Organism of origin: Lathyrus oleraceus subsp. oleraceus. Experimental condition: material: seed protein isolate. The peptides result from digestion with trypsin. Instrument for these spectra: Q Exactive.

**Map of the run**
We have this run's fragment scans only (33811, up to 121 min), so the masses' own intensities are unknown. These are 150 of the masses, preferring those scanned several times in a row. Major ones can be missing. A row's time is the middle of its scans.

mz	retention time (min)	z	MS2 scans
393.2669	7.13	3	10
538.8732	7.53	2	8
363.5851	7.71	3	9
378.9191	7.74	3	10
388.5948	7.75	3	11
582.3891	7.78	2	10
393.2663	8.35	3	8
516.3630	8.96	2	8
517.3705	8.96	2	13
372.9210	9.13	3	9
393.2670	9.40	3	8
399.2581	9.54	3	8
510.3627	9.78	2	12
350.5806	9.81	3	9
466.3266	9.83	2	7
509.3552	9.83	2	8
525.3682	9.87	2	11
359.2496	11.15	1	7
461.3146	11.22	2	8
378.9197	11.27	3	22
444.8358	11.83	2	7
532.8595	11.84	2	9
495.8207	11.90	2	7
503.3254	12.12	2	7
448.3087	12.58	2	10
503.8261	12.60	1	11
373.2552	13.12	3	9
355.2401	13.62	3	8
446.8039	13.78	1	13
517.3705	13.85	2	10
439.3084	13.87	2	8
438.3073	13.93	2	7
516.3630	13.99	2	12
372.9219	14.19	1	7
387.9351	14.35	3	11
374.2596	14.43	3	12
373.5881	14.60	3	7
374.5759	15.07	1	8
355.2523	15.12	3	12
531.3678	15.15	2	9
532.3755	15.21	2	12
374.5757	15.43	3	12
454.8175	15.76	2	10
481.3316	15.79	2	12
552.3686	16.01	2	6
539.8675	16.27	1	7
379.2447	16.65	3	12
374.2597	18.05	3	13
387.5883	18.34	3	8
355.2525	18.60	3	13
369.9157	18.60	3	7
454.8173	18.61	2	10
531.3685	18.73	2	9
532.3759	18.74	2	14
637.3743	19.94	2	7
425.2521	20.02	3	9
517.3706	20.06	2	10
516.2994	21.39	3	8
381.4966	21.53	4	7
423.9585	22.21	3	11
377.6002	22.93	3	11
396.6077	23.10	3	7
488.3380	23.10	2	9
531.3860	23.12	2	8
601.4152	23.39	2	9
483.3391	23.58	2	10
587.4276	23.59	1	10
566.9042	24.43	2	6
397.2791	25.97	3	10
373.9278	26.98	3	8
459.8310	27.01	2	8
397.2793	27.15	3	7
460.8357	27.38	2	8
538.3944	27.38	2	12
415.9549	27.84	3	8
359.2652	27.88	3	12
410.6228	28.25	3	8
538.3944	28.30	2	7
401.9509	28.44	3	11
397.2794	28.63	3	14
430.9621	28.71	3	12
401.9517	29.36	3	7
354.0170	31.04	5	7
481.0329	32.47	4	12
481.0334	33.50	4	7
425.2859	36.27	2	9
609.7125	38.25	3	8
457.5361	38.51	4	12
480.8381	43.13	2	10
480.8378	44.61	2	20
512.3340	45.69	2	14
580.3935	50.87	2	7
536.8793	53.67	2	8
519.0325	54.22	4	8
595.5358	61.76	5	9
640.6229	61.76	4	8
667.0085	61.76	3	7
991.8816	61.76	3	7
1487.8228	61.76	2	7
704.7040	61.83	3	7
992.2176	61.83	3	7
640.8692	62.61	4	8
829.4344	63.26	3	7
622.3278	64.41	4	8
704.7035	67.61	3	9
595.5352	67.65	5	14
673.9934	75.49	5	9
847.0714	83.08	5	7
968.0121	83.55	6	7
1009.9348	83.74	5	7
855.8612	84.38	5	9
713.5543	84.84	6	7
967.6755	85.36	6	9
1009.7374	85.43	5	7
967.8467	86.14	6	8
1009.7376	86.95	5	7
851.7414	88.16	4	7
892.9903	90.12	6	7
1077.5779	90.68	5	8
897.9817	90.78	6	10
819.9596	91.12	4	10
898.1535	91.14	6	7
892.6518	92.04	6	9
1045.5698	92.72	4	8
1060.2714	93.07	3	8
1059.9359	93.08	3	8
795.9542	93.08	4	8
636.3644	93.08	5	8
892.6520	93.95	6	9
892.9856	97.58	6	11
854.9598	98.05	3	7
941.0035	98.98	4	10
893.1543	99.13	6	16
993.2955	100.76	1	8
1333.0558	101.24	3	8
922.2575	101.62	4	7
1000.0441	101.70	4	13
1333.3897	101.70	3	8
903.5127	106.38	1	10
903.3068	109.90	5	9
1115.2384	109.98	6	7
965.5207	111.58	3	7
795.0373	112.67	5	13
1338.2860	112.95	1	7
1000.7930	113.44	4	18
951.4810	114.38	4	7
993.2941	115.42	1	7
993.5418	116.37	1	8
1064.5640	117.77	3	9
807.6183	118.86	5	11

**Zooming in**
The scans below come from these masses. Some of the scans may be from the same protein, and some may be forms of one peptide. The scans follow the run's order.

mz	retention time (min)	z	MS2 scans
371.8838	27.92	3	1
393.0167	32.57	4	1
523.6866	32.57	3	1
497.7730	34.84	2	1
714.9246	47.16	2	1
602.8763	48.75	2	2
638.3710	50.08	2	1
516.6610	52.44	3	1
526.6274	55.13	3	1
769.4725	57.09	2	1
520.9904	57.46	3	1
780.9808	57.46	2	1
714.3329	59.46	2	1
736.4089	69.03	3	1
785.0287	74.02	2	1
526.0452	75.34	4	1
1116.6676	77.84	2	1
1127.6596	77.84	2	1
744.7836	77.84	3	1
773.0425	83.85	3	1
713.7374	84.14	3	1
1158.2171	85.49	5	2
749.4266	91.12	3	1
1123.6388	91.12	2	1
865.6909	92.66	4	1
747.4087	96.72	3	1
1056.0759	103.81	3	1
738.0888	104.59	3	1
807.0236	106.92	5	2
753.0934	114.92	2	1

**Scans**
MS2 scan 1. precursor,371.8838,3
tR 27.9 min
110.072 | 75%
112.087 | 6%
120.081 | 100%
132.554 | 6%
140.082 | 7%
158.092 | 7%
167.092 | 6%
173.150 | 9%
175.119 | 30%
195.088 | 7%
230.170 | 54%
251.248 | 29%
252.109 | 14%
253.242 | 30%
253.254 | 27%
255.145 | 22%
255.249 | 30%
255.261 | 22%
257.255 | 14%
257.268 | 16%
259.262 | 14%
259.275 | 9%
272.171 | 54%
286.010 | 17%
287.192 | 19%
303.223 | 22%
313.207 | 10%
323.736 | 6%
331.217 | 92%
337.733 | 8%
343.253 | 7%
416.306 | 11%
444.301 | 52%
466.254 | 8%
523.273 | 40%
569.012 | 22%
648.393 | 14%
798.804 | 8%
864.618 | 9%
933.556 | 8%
Potential peptides:
1. (tmt)-TLFGGHPR (prob. 0.95)
Matched peaks:
120.081 → F immonium
331.217 → b1
110.072 → H immonium
230.170 → tag ion
272.171 → y2
444.301 → b2
523.273 → y5
175.119 → y1
303.223 → a1
255.145 → y2-NH3
252.109 → internal GGH
648.393 → b4
416.306 → a2
466.254 → y4
195.088 → internal GH
158.092 → y1-NH3
167.092 → internal GH-CO
112.087 → R-NH3 immonium

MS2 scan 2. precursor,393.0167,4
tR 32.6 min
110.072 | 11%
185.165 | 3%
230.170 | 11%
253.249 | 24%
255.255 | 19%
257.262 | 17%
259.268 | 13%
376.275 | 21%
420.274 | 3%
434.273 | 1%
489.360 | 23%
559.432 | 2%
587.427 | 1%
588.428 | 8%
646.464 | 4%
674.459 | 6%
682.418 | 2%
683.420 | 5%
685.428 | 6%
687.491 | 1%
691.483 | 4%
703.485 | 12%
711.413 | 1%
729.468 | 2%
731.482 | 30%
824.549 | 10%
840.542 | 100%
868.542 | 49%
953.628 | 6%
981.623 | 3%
Potential peptides:
1. (tmt)-K(tmt)SGHIVIK(tmt) (prob. 0.99)
Matched peaks:
840.542 → a4
868.542 → b4
731.482 → b3
489.360 → y2
376.275 → y1
703.485 → a3
230.170 → tag ion
110.072 → H immonium
588.428 → y3
953.628 → a5
674.459 → b2
646.464 → a2
981.623 → b5
559.432 → a1
587.427 → b1

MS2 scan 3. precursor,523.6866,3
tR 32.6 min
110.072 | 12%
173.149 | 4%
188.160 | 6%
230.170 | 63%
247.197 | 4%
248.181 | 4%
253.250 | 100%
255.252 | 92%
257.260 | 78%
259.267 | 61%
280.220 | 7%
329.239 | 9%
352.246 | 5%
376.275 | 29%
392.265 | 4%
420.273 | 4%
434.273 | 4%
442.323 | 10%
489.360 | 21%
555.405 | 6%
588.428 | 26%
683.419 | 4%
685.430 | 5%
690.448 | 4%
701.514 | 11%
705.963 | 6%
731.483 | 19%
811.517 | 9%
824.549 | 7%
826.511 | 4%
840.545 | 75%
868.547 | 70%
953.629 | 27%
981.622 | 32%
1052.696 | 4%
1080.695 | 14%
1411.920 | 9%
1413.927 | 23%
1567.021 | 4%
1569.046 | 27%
The same neutral mass as scan 2, in a different charge state and at about the same time. Recurring here: that scan's b3, b4, b5, y1, y2 and y3.
Potential peptides:
1. (tmt)-K(tmt)SGHIVIK(tmt) (prob. 0.99)
Matched peaks:
840.545 → a4
868.547 → b4
230.170 → tag ion
981.622 → b5
376.275 → y1
1569.046 → precursor
953.629 → a5
588.428 → y3
489.360 → y2
731.483 → b3
1080.695 → b6
110.072 → H immonium
701.514 → y4
1052.696 → a6

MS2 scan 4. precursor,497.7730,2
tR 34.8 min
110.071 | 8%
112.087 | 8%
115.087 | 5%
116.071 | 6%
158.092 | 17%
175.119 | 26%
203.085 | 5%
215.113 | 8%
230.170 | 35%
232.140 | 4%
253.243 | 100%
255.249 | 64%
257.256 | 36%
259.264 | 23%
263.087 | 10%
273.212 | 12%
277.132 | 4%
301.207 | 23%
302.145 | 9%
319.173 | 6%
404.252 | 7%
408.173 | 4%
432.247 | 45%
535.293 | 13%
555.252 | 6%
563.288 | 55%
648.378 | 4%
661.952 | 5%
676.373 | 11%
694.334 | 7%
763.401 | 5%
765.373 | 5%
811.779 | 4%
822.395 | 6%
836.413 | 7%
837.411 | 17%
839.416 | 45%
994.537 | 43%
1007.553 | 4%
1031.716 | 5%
Potential peptides:
1. (tmt)-AMMISGR (prob. 0.99)
Matched peaks:
563.288 → b3
432.247 → b2
994.537 → precursor
230.170 → tag ion
175.119 → y1
301.207 → b1
158.092 → y1-NH3
535.293 → a3
273.212 → a1
676.373 → b4
302.145 → y3-NH3
112.087 → R-NH3 immonium
215.113 → y2-NH3
404.252 → a2
694.334 → y6
319.173 → y3
763.401 → b5
232.140 → y2
648.378 → a4

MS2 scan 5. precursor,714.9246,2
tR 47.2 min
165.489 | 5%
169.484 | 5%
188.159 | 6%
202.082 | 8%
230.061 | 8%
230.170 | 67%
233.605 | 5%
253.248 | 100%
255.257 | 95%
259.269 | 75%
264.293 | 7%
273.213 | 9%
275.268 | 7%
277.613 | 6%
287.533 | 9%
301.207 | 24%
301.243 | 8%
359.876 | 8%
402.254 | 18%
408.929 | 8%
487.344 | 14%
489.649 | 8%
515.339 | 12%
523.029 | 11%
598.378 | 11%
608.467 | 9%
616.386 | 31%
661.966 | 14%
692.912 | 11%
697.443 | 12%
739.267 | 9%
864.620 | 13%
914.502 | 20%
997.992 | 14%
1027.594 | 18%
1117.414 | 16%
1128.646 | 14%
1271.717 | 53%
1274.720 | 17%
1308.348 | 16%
Potential peptides: not identified

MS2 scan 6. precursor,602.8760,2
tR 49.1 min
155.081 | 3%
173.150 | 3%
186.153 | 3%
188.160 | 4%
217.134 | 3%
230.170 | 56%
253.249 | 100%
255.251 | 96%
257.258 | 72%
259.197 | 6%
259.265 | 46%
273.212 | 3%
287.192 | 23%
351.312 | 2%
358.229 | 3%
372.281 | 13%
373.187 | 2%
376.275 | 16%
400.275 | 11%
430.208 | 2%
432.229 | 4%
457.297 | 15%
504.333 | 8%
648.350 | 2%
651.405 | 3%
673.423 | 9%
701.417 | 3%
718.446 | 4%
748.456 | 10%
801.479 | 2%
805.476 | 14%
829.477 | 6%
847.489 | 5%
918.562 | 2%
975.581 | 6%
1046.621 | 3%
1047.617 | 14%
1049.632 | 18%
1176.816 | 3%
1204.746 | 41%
Potential peptides:
1. (tmt)-GLGPFQK(tmt) (prob. 0.99)
Matched peaks:
230.170 → tag ion
1204.746 → precursor
287.192 → b1
376.275 → y1
457.297 → b3
805.476 → y5
372.281 → a2
400.275 → b2
748.456 → y4
673.423 → a5
504.333 → y2
259.197 → a1
829.477 → b6
701.417 → b5
651.405 → y3
918.562 → y6
373.187 → internal PFQ
430.208 → internal GPFQ
801.479 → a6

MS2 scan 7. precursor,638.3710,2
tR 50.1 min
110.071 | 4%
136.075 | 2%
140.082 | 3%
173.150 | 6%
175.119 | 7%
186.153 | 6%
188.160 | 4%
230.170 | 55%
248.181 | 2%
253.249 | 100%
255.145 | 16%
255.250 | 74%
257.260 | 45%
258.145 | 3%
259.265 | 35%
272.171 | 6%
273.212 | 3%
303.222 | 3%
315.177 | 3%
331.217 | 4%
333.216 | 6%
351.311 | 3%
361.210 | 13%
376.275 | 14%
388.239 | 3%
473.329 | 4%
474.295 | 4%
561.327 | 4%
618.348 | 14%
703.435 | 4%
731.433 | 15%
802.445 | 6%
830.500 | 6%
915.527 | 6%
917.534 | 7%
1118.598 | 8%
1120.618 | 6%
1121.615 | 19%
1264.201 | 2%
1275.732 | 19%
Potential peptides:
1. (tmt)-MISGLVSSPR (prob. 0.99)
Matched peaks:
230.170 → tag ion
1275.732 → precursor
255.145 → y2-NH3
731.433 → b5
618.348 → b4
361.210 → b1
917.534 → b7
175.119 → y1
333.216 → a1
915.527 → y9
272.171 → y2
802.445 → y8
830.500 → b6
561.327 → b3
703.435 → a5
474.295 → b2
258.145 → internal ISG

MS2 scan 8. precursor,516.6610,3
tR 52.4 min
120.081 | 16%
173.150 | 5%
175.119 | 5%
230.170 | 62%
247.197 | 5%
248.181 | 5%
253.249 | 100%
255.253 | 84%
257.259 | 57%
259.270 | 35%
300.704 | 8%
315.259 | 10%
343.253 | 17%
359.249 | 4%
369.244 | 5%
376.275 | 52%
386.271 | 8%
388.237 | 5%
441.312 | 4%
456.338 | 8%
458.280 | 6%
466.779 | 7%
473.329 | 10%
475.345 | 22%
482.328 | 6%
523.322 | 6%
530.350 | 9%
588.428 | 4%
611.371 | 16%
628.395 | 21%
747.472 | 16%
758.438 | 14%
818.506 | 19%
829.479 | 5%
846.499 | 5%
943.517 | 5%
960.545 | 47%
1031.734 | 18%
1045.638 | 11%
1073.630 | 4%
Potential peptides:
1. (tmt)-RIEFANLVK(tmt) (prob. 0.99)
Matched peaks:
230.170 → tag ion
376.275 → y1
960.545 → b6
475.345 → y2
628.395 → b3
818.506 → a5
611.371 → b3-NH3
120.081 → F immonium
758.438 → b4-NH3
1045.638 → a7
386.271 → b1
482.328 → b2-NH3
943.517 → b6-NH3
388.237 → b4(2+)
829.479 → b5-NH3
846.499 → b5
588.428 → y3
1073.630 → b7
359.249 → y1-NH3

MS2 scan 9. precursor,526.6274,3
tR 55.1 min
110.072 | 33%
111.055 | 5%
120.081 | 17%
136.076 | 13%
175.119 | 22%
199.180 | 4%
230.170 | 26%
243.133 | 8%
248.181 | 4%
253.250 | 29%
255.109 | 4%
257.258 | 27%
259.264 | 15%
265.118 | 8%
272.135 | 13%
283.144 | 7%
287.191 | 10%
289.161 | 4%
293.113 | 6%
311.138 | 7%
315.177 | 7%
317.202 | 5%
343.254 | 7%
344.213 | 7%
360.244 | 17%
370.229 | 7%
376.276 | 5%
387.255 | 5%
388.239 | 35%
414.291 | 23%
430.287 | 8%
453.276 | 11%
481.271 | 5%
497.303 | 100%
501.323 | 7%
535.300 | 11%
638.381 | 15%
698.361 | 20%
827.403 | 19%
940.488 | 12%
Potential peptides:
1. (tmt)-GTHLLEYFVNR (prob. 0.98)
Matched peaks:
497.303 → a3
388.239 → b2
110.072 → H immonium
230.170 → tag ion
175.119 → y1
698.361 → y5
827.403 → y6
120.081 → F immonium
360.244 → a2
638.381 → b4
272.135 → y2-NH3
136.076 → Y immonium
940.488 → y7
535.300 → y4
287.191 → b1
265.118 → internal EY-CO
243.133 → internal LE
370.229 → b2-H2O
311.138 → internal YF
283.144 → internal YF-CO
293.113 → internal EY
289.161 → y2

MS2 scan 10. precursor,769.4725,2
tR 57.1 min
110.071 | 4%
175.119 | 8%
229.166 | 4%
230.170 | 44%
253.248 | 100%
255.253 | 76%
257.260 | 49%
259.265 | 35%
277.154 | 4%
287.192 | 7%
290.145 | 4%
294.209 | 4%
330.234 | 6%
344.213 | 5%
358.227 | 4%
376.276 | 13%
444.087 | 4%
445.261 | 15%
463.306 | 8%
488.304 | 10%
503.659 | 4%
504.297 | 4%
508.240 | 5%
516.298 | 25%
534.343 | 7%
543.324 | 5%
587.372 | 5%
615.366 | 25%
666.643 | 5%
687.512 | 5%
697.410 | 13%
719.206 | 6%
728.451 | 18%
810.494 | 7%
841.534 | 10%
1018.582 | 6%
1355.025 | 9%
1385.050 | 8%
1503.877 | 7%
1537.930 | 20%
Potential peptides:
1. (tmt)-GASAVLLYASK(tmt) (prob. 0.99)
Matched peaks:
230.170 → tag ion
615.366 → b5
516.298 → b4
1537.930 → precursor
728.451 → b6
445.261 → b3
697.410 → y4
376.276 → y1
841.534 → b7
488.304 → a4
463.306 → y2
810.494 → y5
287.192 → b1
534.343 → y3
330.234 → a2
587.372 → a5
358.227 → b2

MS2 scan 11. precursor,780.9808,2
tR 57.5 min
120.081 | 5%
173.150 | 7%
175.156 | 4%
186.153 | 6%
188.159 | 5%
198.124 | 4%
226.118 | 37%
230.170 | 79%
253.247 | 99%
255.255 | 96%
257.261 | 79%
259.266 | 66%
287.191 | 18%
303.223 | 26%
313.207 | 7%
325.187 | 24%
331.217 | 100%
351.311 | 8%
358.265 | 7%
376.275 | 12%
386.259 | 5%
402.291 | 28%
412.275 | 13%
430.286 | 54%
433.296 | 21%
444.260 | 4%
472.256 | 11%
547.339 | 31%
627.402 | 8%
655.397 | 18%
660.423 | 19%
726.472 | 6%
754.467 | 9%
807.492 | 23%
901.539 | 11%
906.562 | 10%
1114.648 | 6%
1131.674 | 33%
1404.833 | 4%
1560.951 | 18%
Potential peptides:
1. (tmt)-TVPQVFINGK(tmt) (prob. 0.99)
Matched peaks:
331.217 → b1
230.170 → tag ion
430.286 → b2
226.118 → internal PQ
1131.674 → y8
547.339 → y3
402.291 → a2
303.223 → a1
325.187 → internal VPQ
807.492 → y5
433.296 → y2
660.423 → y4
1560.951 → precursor
655.397 → b4
412.275 → b2-H2O
376.275 → y1
472.256 → internal PQVF
901.539 → b6
906.562 → y6
754.467 → b5
627.402 → a4
358.265 → y1-H2O
726.472 → a5
1114.648 → y8-NH3
120.081 → F immonium
198.124 → internal PQ-CO

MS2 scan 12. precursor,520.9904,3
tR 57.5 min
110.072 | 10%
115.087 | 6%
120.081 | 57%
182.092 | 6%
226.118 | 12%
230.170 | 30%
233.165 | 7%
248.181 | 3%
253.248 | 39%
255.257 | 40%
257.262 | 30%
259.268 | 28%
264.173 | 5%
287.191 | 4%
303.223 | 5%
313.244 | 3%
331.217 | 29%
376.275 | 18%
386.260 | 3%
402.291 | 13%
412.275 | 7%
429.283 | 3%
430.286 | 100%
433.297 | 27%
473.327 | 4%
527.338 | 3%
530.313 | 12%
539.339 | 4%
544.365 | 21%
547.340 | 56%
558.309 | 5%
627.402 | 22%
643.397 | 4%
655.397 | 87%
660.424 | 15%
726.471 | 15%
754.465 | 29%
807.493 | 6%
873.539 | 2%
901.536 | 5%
The same neutral mass as scan 11, at another charge and at about the same time. Shared peaks include that scan's b4, b5, b6, y1, y2, y3, y4 and y5.
Potential peptides:
1. (tmt)-TVPQVFINGK(tmt) (prob. 0.99)
Matched peaks:
430.286 → b2
655.397 → b4
120.081 → F immonium
547.340 → y3
230.170 → tag ion
754.465 → b5
331.217 → b1
433.297 → y2
627.402 → a4
376.275 → y1
726.471 → a5
660.424 → y4
402.291 → a2
226.118 → internal PQ
530.313 → y3-NH3
412.275 → b2-H2O
807.493 → y5
303.223 → a1
901.536 → b6
643.397 → y4-NH3
527.338 → b3
873.539 → a6

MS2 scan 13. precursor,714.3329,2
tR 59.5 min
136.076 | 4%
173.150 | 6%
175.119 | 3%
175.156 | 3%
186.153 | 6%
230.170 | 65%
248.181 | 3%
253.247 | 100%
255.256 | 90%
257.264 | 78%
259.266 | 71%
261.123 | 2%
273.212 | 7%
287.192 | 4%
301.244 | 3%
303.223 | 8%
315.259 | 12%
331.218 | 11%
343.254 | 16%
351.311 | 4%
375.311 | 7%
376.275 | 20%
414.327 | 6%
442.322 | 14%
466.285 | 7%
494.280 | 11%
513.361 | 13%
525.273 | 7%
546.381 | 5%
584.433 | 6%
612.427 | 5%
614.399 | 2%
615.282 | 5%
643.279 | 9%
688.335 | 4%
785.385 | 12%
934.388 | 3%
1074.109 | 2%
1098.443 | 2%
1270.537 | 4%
Potential peptides:
1. [+229.1629]-TYC[+45.9877]PYC[+45.9877]K[+229.1629] (prob. 0.90)
Matched peaks:
230.170 → tag ion
376.275 → y1
785.385 → y4
494.280 → b2
331.218 → b1
643.279 → b3
303.223 → a1
525.273 → y2
466.285 → a2
615.282 → a3
136.076 → Y immonium
688.335 → y3
934.388 → y5

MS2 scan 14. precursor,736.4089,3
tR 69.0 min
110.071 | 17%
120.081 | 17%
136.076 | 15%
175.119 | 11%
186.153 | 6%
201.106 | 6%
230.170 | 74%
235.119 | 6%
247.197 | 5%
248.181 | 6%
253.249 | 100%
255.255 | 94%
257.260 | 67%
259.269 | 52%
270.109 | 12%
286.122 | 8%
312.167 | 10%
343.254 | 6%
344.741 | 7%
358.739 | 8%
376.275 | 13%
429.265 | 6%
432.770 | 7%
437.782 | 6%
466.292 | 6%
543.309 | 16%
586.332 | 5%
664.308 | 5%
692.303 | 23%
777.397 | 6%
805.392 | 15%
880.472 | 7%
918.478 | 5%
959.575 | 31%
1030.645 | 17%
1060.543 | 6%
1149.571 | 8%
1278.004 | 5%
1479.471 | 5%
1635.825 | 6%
Potential peptides:
1. (tmt)-K(tmt)EWGVPGDFFGSLPGR (prob. 0.90)
Matched peaks:
230.170 → tag ion
959.575 → b4
120.081 → F immonium
175.119 → y1
312.167 → y3-NH3
1149.571 → y11
358.739 → b2(2+)
880.472 → y8
586.332 → y6

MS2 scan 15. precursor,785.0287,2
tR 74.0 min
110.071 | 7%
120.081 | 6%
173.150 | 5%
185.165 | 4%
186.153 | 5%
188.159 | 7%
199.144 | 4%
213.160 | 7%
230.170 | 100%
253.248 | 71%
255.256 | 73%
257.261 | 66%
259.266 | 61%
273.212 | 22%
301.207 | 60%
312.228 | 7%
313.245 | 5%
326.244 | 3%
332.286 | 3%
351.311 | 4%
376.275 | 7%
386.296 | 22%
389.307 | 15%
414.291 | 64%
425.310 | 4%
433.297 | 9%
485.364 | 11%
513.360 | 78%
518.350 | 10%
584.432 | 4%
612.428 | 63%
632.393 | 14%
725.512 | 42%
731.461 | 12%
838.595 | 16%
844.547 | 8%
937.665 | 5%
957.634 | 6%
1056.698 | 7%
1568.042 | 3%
Potential peptides: unassigned

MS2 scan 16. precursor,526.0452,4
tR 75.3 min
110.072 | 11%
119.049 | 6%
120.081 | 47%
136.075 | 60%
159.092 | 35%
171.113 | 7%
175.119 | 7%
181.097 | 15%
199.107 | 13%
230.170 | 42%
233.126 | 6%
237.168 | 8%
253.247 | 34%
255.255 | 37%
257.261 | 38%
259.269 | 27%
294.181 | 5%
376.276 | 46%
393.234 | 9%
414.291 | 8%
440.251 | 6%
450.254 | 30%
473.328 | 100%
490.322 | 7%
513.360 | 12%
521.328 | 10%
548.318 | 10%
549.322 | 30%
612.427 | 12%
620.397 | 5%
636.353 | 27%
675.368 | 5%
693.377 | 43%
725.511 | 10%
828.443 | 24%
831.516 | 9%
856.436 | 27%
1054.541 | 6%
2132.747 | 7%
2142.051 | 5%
Potential peptides:
1. (tmt)-YGVSGYPTIQWFPK(tmt) (prob. 0.99)
Matched peaks:
473.328 → y2
136.075 → Y immonium
120.081 → F immonium
376.276 → y1
693.377 → b5
230.170 → tag ion
159.092 → W immonium
549.322 → b3
450.254 → b2
636.353 → b4
856.436 → b6
828.443 → a6
181.097 → internal PT-H2O
199.107 → internal PT
521.328 → a3
393.234 → b1
237.168 → y2(2+)
171.113 → internal PT-CO
1054.541 → b8
440.251 → internal PTIQ
620.397 → y3
675.368 → b5-H2O

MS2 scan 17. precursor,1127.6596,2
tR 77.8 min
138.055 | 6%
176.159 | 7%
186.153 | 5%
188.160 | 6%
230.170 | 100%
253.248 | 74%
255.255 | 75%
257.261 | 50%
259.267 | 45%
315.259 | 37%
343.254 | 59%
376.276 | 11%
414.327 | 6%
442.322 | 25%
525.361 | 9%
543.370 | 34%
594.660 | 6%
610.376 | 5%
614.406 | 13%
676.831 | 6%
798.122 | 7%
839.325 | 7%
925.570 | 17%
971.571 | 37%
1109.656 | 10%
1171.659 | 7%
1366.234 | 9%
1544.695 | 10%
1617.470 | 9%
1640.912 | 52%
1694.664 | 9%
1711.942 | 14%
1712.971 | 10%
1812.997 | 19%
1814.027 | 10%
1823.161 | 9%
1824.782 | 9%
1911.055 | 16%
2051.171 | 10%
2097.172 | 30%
Potential peptides:
1. (tmt)-IVTAPSSVVVLTPESFK(tmt) plus a sodium ion in place of a proton (+21.982 Da), site not determined (prob. 0.40)
Matched peaks:
230.170 → tag ion
343.254 → b1
1640.912 → y13
315.259 → a1
543.370 → b3
442.322 → b2
1812.997 → y15
1711.942 → y14
614.406 → b4
376.276 → y1
525.361 → b3-H2O
1171.659 → y8
414.327 → a2
610.376 → y3

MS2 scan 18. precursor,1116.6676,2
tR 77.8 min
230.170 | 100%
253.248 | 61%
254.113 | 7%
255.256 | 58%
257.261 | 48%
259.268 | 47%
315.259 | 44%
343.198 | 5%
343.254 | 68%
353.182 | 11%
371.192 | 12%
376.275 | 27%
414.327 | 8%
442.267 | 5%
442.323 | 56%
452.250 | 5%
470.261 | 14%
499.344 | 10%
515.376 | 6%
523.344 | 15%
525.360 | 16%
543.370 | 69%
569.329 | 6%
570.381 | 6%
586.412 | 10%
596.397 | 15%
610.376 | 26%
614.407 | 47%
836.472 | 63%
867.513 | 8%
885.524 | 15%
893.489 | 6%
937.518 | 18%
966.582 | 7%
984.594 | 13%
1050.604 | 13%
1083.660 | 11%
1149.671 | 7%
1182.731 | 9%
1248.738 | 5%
Potential peptides:
1. (tmt)-IVTAPSSVVVLTPESFK(tmt) (prob. 0.99)
Matched peaks:
230.170 → tag ion
543.370 → b3
343.254 → b1
836.472 → y5
442.323 → b2
614.407 → b4
315.259 → a1
376.275 → y1
610.376 → y3
937.518 → y6
525.360 → b3-H2O
596.397 → b4-H2O
885.524 → b7
523.344 → y2
470.261 → internal PSSVV
1050.604 → y7
984.594 → b8
371.192 → internal PSSV
1083.660 → b9
586.412 → a4
1182.731 → b10
414.327 → a2
867.513 → b7-H2O
966.582 → b8-H2O
1149.671 → y8
569.329 → internal PSSVVV
515.376 → a3
1248.738 → y9

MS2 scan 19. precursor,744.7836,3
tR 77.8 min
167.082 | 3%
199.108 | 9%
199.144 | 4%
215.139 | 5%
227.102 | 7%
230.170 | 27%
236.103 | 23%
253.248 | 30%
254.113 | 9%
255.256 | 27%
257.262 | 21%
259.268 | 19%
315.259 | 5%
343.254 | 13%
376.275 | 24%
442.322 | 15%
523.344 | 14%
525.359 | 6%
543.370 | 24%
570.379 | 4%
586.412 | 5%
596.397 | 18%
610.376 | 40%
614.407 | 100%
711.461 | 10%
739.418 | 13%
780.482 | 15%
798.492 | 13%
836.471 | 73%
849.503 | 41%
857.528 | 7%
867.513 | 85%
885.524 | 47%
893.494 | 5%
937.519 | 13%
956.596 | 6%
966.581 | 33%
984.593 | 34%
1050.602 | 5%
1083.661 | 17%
Same neutral mass as scan 18, in a different charge state and at about the same time. Recurring here: that scan's b8, b9, y1, y2, y3, y5, y6 and y7.
Potential peptides:
1. (tmt)-IVTAPSSVVVLTPESFK(tmt) (prob. 0.99)
Matched peaks:
614.407 → b4
867.513 → b7-H2O
836.471 → y5
885.524 → b7
610.376 → y3
984.593 → b8
966.581 → b8-H2O
230.170 → tag ion
543.370 → b3
376.275 → y1
596.397 → b4-H2O
1083.661 → b9
780.482 → b6-H2O
442.322 → b2
523.344 → y2
343.254 → b1
739.418 → y4
798.492 → b6
937.519 → y6
711.461 → b5
199.108 → internal TP
857.528 → a7
227.102 → internal PE
525.359 → b3-H2O
956.596 → a8
315.259 → a1
1050.602 → y7
586.412 → a4
215.139 → internal LT
199.144 → internal VV

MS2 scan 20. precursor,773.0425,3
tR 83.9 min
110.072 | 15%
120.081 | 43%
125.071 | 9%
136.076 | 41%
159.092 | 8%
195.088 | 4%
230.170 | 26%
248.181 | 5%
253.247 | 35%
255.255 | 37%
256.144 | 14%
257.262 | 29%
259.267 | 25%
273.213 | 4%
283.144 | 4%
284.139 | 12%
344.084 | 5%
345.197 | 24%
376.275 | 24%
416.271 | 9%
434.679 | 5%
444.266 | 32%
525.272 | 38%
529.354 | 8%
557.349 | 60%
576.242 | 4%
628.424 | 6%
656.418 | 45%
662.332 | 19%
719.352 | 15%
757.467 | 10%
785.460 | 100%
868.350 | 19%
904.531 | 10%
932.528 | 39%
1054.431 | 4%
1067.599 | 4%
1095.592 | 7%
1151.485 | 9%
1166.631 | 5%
Potential peptides:
1. [+229.1629]-DVLVEFYAPWC[+45.9877]GHC[+45.9877]K[+229.1629] (prob. 0.90)
Matched peaks:
785.460 → b5
557.349 → b3
656.418 → b4
120.081 → F immonium
136.076 → Y immonium
932.528 → b6
525.272 → y2
444.266 → b2
230.170 → tag ion
345.197 → b1
376.275 → y1
662.332 → y3
868.350 → y5
110.072 → H immonium
719.352 → y4
256.144 → internal PW-CO
284.139 → internal PW
904.531 → a6
757.467 → a5
1151.485 → y7
416.271 → a2
159.092 → W immonium
529.354 → a3
1095.592 → b7
628.424 → a4
434.679 → y5(2+)
1166.631 → b8
344.084 → internal C[+45.9877]GH
1054.431 → y6
195.088 → internal GH
1067.599 → a7
576.242 → y7(2+)

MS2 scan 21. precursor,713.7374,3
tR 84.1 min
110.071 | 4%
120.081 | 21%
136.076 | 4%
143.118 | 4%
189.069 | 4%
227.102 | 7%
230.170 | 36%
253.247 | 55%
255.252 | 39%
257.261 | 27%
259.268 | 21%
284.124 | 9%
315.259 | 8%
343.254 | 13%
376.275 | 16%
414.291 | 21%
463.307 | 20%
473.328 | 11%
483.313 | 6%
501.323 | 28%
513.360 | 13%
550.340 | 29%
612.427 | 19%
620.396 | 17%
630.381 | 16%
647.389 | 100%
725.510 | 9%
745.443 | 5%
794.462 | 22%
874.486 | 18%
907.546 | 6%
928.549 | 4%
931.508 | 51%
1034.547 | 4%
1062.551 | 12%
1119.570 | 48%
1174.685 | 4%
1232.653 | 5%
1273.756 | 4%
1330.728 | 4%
Potential peptides:
1. (tmt)-LASFPEGMGIIFPSSK(tmt) (prob. 0.99)
Matched peaks:
647.389 → y4
931.508 → b7
1119.570 → b9
230.170 → tag ion
550.340 → y3
501.323 → b3
794.462 → y5
414.291 → b2
120.081 → F immonium
463.307 → y2
874.486 → b6
630.381 → b4-H2O
376.275 → y1
343.254 → b1
1062.551 → b8
473.328 → a3
284.124 → internal PEG
315.259 → a1
227.102 → internal PE
483.313 → b3-H2O
907.546 → y6
745.443 → b5
1232.653 → b10
1034.547 → a8
189.069 → internal GM

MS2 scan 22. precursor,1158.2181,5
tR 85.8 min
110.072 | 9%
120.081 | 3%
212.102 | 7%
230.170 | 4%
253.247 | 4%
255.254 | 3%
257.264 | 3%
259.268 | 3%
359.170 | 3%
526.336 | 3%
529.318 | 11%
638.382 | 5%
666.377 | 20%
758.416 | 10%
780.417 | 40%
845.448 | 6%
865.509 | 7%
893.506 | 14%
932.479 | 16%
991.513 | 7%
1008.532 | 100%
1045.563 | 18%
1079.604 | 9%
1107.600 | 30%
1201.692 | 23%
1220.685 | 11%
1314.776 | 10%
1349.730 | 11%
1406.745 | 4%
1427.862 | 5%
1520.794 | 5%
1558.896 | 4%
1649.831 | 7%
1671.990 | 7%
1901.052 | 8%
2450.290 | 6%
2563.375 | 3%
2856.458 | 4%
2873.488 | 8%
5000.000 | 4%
Potential peptides: unknown

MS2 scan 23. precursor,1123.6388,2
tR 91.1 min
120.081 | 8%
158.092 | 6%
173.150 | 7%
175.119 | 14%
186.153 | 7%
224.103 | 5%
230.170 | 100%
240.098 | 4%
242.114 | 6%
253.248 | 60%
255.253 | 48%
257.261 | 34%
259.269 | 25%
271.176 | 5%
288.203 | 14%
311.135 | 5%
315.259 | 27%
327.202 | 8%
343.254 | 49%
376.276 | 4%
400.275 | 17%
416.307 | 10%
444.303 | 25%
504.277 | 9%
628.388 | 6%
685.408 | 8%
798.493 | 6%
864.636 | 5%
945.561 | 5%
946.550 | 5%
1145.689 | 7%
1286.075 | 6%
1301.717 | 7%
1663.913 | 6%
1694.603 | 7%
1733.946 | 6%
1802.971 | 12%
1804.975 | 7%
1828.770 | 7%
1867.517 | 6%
Potential peptides:
1. (tmt)-LTPSGLFLSVLQQESEIR (prob. 0.99)
Matched peaks:
230.170 → tag ion
343.254 → b1
315.259 → a1
444.303 → b2
288.203 → y2
175.119 → y1
1802.971 → y16
416.307 → a2
504.277 → y4
120.081 → F immonium
685.408 → b5
1301.717 → y11
628.388 → b4
242.114 → internal PSG
798.493 → b6
158.092 → y1-NH3
945.561 → b7
271.176 → y2-NH3
224.103 → internal PSG-H2O

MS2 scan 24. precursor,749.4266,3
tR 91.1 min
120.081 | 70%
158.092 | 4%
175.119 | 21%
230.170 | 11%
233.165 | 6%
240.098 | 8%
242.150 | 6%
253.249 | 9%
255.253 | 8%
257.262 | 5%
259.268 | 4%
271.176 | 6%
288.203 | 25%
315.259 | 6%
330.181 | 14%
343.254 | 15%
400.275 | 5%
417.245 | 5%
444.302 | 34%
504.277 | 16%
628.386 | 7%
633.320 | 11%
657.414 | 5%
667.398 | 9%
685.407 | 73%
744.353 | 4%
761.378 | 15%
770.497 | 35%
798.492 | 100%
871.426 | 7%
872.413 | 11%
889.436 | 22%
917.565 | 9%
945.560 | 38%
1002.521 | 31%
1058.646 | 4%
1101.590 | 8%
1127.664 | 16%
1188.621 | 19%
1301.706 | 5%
Same neutral mass as scan 23, in a different charge state and at about the same time. Shared peaks include that scan's b4, b5, b6, b7, y1, y2, y4 and y11.
Potential peptides:
1. (tmt)-LTPSGLFLSVLQQESEIR (prob. 0.99)
Matched peaks:
798.492 → b6
685.407 → b5
120.081 → F immonium
945.560 → b7
770.497 → a6
444.302 → b2
1002.521 → y8
288.203 → y2
889.436 → y7
175.119 → y1
1188.621 → y10
504.277 → y4
1127.664 → b9-H2O
343.254 → b1
761.378 → y6
872.413 → y7-NH3
230.170 → tag ion
633.320 → y5
667.398 → b5-H2O
917.565 → a7
1101.590 → y9
871.426 → y7-H2O
628.386 → b4
242.150 → internal LQ
315.259 → a1
271.176 → y2-NH3
417.245 → y3
657.414 → a5
1301.706 → y11
744.353 → y6-NH3
1058.646 → b8
158.092 → y1-NH3

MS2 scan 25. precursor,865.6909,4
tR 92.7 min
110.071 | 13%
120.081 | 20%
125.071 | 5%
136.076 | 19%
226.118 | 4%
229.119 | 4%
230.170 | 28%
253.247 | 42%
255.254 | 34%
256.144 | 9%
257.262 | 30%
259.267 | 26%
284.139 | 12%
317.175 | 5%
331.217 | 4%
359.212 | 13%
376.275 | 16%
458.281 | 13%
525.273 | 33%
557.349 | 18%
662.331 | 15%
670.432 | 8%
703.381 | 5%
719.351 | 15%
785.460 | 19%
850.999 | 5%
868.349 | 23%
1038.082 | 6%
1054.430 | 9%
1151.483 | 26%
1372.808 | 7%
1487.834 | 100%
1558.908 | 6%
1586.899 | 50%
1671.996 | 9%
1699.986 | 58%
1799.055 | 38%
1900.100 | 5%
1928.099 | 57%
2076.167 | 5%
Compared with scan 20, the neutral mass is about 1142.63 Da heavier. Recurring here: that scan's y1, y2, y3, y4, y5, y6 and y7. Moved by the same mass: scan 20's b1 to 1487.834 (b9 here), b2 to 1586.899 (b10 here), b3 to 1699.986 (b11 here), b4 to 1799.055 (b12 here), b5 to 1928.099 (b13 here).
Potential peptides:
1. [+229.1629]-EVVLDETK[+229.1629]DVLVEFYAPWC[+45.9877]GHC[+45.9877]K[+229.1629] (prob. 0.90)
Matched peaks:
1487.834 → b9
1699.986 → b11
1928.099 → b13
1586.899 → b10
1799.055 → b12
525.273 → y2
230.170 → tag ion
1151.483 → y7
868.349 → y5
120.081 → F immonium
785.460 → b5
136.076 → Y immonium
557.349 → b3
376.275 → y1
662.331 → y3
719.351 → y4
110.071 → H immonium
359.212 → b1
458.281 → b2
284.139 → internal PW
1671.996 → a11
256.144 → internal PW-CO
1054.430 → y6
670.432 → b4
1372.808 → b8
1558.908 → a10
1038.082 → b14(2+)
1900.100 → a13
703.381 → internal DETK[+229.1629]
229.119 → internal LD
331.217 → a1

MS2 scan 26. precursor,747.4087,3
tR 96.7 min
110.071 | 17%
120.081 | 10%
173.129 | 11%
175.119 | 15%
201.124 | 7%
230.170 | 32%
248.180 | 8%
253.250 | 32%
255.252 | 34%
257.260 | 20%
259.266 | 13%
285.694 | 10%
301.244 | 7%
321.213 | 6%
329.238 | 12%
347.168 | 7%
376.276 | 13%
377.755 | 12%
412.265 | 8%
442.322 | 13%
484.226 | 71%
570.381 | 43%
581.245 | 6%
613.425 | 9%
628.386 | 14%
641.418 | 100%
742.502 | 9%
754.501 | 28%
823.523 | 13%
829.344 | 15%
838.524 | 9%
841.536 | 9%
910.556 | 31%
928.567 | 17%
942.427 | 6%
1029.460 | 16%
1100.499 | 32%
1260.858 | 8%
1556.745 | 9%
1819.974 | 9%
Potential peptides:
1. (tmt)-VLQALSSLVASLTEDHGDR (prob. 0.99)
Matched peaks:
641.418 → b4
484.226 → y4
570.381 → b3
1100.499 → y10
230.170 → tag ion
910.556 → b7-H2O
754.501 → b5
110.071 → H immonium
928.567 → b7
1029.460 → y9
829.344 → y7
175.119 → y1
442.322 → b2
823.523 → b6-H2O
329.238 → b1
173.129 → internal LS-CO
613.425 → a4
841.536 → b6
347.168 → y3
301.244 → a1
201.124 → internal LS
581.245 → y5-H2O
942.427 → y8

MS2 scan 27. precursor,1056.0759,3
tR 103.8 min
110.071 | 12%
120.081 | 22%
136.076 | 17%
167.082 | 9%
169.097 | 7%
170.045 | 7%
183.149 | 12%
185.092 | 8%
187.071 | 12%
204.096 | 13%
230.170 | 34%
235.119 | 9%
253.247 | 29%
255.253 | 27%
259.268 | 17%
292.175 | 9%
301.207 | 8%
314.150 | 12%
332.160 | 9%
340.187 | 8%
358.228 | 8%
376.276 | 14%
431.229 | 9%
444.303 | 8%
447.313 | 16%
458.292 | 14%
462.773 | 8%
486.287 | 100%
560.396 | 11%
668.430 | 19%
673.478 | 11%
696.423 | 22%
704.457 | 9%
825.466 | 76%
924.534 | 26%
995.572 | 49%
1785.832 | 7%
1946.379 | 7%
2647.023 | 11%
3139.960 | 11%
Potential peptides: unassigned

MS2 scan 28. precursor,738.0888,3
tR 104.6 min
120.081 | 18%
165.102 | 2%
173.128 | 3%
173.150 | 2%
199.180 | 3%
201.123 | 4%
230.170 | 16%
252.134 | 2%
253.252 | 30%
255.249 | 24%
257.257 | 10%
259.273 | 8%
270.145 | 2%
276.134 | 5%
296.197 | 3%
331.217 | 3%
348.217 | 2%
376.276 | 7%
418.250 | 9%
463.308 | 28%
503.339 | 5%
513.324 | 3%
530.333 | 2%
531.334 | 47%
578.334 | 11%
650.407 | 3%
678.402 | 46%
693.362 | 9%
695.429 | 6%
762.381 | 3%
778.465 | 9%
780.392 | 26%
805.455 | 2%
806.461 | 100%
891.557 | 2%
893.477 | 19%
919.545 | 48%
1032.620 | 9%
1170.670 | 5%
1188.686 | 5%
Potential peptides:
1. (tmt)-TSLFQLLSSIISDDSK(tmt) (prob. 0.99)
Matched peaks:
806.461 → b5
919.545 → b6
531.334 → b3
678.402 → b4
463.308 → y2
780.392 → y5
893.477 → y6
120.081 → F immonium
230.170 → tag ion
578.334 → y3
418.250 → b2
693.362 → y4
1032.620 → b7
778.465 → a5
376.276 → y1
276.134 → internal FQ
1188.686 → b9-H2O
503.339 → a3
201.123 → internal SL
650.407 → a4
513.324 → b3-H2O
173.128 → internal SL-CO
762.381 → y5-H2O
331.217 → b1

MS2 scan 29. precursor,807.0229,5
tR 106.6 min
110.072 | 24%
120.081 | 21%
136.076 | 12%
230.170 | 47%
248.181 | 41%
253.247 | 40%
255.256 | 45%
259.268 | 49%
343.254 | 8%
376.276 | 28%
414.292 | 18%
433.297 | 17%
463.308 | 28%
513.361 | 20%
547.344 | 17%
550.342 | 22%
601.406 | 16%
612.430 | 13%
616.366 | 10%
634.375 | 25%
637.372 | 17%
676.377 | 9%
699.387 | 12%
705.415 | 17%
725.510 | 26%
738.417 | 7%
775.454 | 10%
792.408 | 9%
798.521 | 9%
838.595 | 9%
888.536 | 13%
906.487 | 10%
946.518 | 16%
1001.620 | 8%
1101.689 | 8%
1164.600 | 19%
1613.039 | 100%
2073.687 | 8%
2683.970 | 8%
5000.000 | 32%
Potential peptides: no reliable match
Some peaks fit a peptide that may have been co-isolated: (tmt)-AIVVLLVNEGK(tmt), charge 2, m/z 807.03; its peaks: y1 376.276, b2 414.292, y2 433.297, b3 513.361, b4 612.430, b5 725.510, y5 775.454, b6 838.595, y6 888.536, y7 1001.620

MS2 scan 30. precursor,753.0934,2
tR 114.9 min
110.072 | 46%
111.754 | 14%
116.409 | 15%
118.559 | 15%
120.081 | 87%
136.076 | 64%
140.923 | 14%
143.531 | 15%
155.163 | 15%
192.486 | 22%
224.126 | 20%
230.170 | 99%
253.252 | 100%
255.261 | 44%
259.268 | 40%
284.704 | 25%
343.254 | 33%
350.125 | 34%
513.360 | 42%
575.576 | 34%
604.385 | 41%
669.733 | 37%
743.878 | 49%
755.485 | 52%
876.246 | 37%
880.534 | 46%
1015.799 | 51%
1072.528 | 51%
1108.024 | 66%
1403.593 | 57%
Potential peptides: no reliable match

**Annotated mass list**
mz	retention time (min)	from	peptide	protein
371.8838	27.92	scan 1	(tmt)-TLFGGHPR	a variant or close relative of HECT-type E3 ubiquitin transferase (A0A9D4YBI5)
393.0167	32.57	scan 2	(tmt)-K(tmt)SGHIVIK(tmt)	Eukaryotic translation initiation factor 5A (A0A9D4XAK2)
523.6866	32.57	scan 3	(tmt)-K(tmt)SGHIVIK(tmt)	Eukaryotic translation initiation factor 5A (A0A9D4XAK2)
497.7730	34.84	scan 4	(tmt)-AMMISGR	ARM repeat superfamily protein (A0A9D4VX26)
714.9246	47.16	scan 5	not assigned	-
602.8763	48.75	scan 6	(tmt)-GLGPFQK(tmt)	UspA domain-containing protein (A0A9D5GV18)
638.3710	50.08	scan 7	(tmt)-MISGLVSSPR	ARM repeat superfamily protein (A0A9D4VX26)
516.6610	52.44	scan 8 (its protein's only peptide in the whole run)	(tmt)-RIEFANLVK(tmt)	4-hydroxy-tetrahydrodipicolinate synthase (A0A9D4Y2C1) (rests on one peptide)
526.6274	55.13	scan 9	(tmt)-GTHLLEYFVNR	UspA domain-containing protein (A0A9D5GV18)
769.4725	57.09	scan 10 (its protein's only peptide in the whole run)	(tmt)-GASAVLLYASK(tmt)	Serine aminopeptidase S33 domain-containing protein (A0A9D4X7W1) (rests on one peptide)
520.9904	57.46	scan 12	(tmt)-TVPQVFINGK(tmt)	Glutaredoxin-C4 (A0A9D5GYG8)
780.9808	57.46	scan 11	(tmt)-TVPQVFINGK(tmt)	Glutaredoxin-C4 (A0A9D5GYG8)
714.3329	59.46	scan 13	[+229.1629]-TYC[+45.9877]PYC[+45.9877]K[+229.1629]	Glutaredoxin-C4 (A0A9D5GYG8)
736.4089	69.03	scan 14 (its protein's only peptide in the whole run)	(tmt)-K(tmt)EWGVPGDFFGSLPGR	Peroxiredoxin Q, chloroplastic (A0A9D5AKE0) (rests on one peptide)
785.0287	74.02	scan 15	not assigned	-
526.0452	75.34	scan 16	(tmt)-YGVSGYPTIQWFPK(tmt)	protein disulfide-isomerase (A0A9D4WBQ9)
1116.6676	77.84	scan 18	(tmt)-IVTAPSSVVVLTPESFK(tmt)	protein disulfide-isomerase (A0A9D4WBQ9)
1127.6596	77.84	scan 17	(tmt)-IVTAPSSVVVLTPESFK(tmt) + a sodium ion in place of a proton (+21.982 Da) (site open) (only a guess)	protein disulfide-isomerase (A0A9D4WBQ9), if the peptide is right
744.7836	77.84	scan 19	(tmt)-IVTAPSSVVVLTPESFK(tmt)	protein disulfide-isomerase (A0A9D4WBQ9)
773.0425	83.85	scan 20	[+229.1629]-DVLVEFYAPWC[+45.9877]GHC[+45.9877]K[+229.1629]	protein disulfide-isomerase (A0A9D4WBQ9)
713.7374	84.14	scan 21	(tmt)-LASFPEGMGIIFPSSK(tmt)	ARM repeat superfamily protein (A0A9D4VX26)
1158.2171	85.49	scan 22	not assigned	-
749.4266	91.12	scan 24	(tmt)-LTPSGLFLSVLQQESEIR	ARM repeat superfamily protein (A0A9D4VX26)
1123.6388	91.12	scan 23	(tmt)-LTPSGLFLSVLQQESEIR	ARM repeat superfamily protein (A0A9D4VX26)
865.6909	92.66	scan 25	[+229.1629]-EVVLDETK[+229.1629]DVLVEFYAPWC[+45.9877]GHC[+45.9877]K[+229.1629]	protein disulfide-isomerase (A0A9D4WBQ9)
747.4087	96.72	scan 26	(tmt)-VLQALSSLVASLTEDHGDR	HECT-type E3 ubiquitin transferase (A0A9D4YBI5)
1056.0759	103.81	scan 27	not assigned	-
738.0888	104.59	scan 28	(tmt)-TSLFQLLSSIISDDSK(tmt)	ARM repeat superfamily protein (A0A9D4VX26)
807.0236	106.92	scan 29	not assigned	-
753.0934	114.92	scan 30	not assigned	-

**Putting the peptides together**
- Scans 1 and 26: 2 peptides of HECT-type E3 ubiquitin transferase (KIW84_022051, A0A9D4YBI5) or of its close relatives.
- Scans 4, 7, 21, 23, 24 and 28: 5 peptides of ARM repeat superfamily protein (KIW84_075582, A0A9D4VX26). These scans cover residues 147-162, 246-261, 269-275, 404-421 and 427-436 of its 527 residues.
- Scans 6 and 9: 2 peptides of UspA domain-containing protein (KIW84_011442, A0A9D5GV18). These scans cover residues 85-95 and 134-140 of its 175 residues.
- Scans 11, 12 and 13: 2 peptides of Glutaredoxin-C4 (KIW84_013931, A0A9D5GYG8). These scans cover residues 51-57 and 96-105 of its 136 residues.
- Scans 16, 18, 19, 20 and 25: 4 peptides of protein disulfide-isomerase (KIW84_064444, A0A9D4WBQ9). These scans cover residues 96-109 and 140-179 of its 362 residues. Scan 17 may belong here too.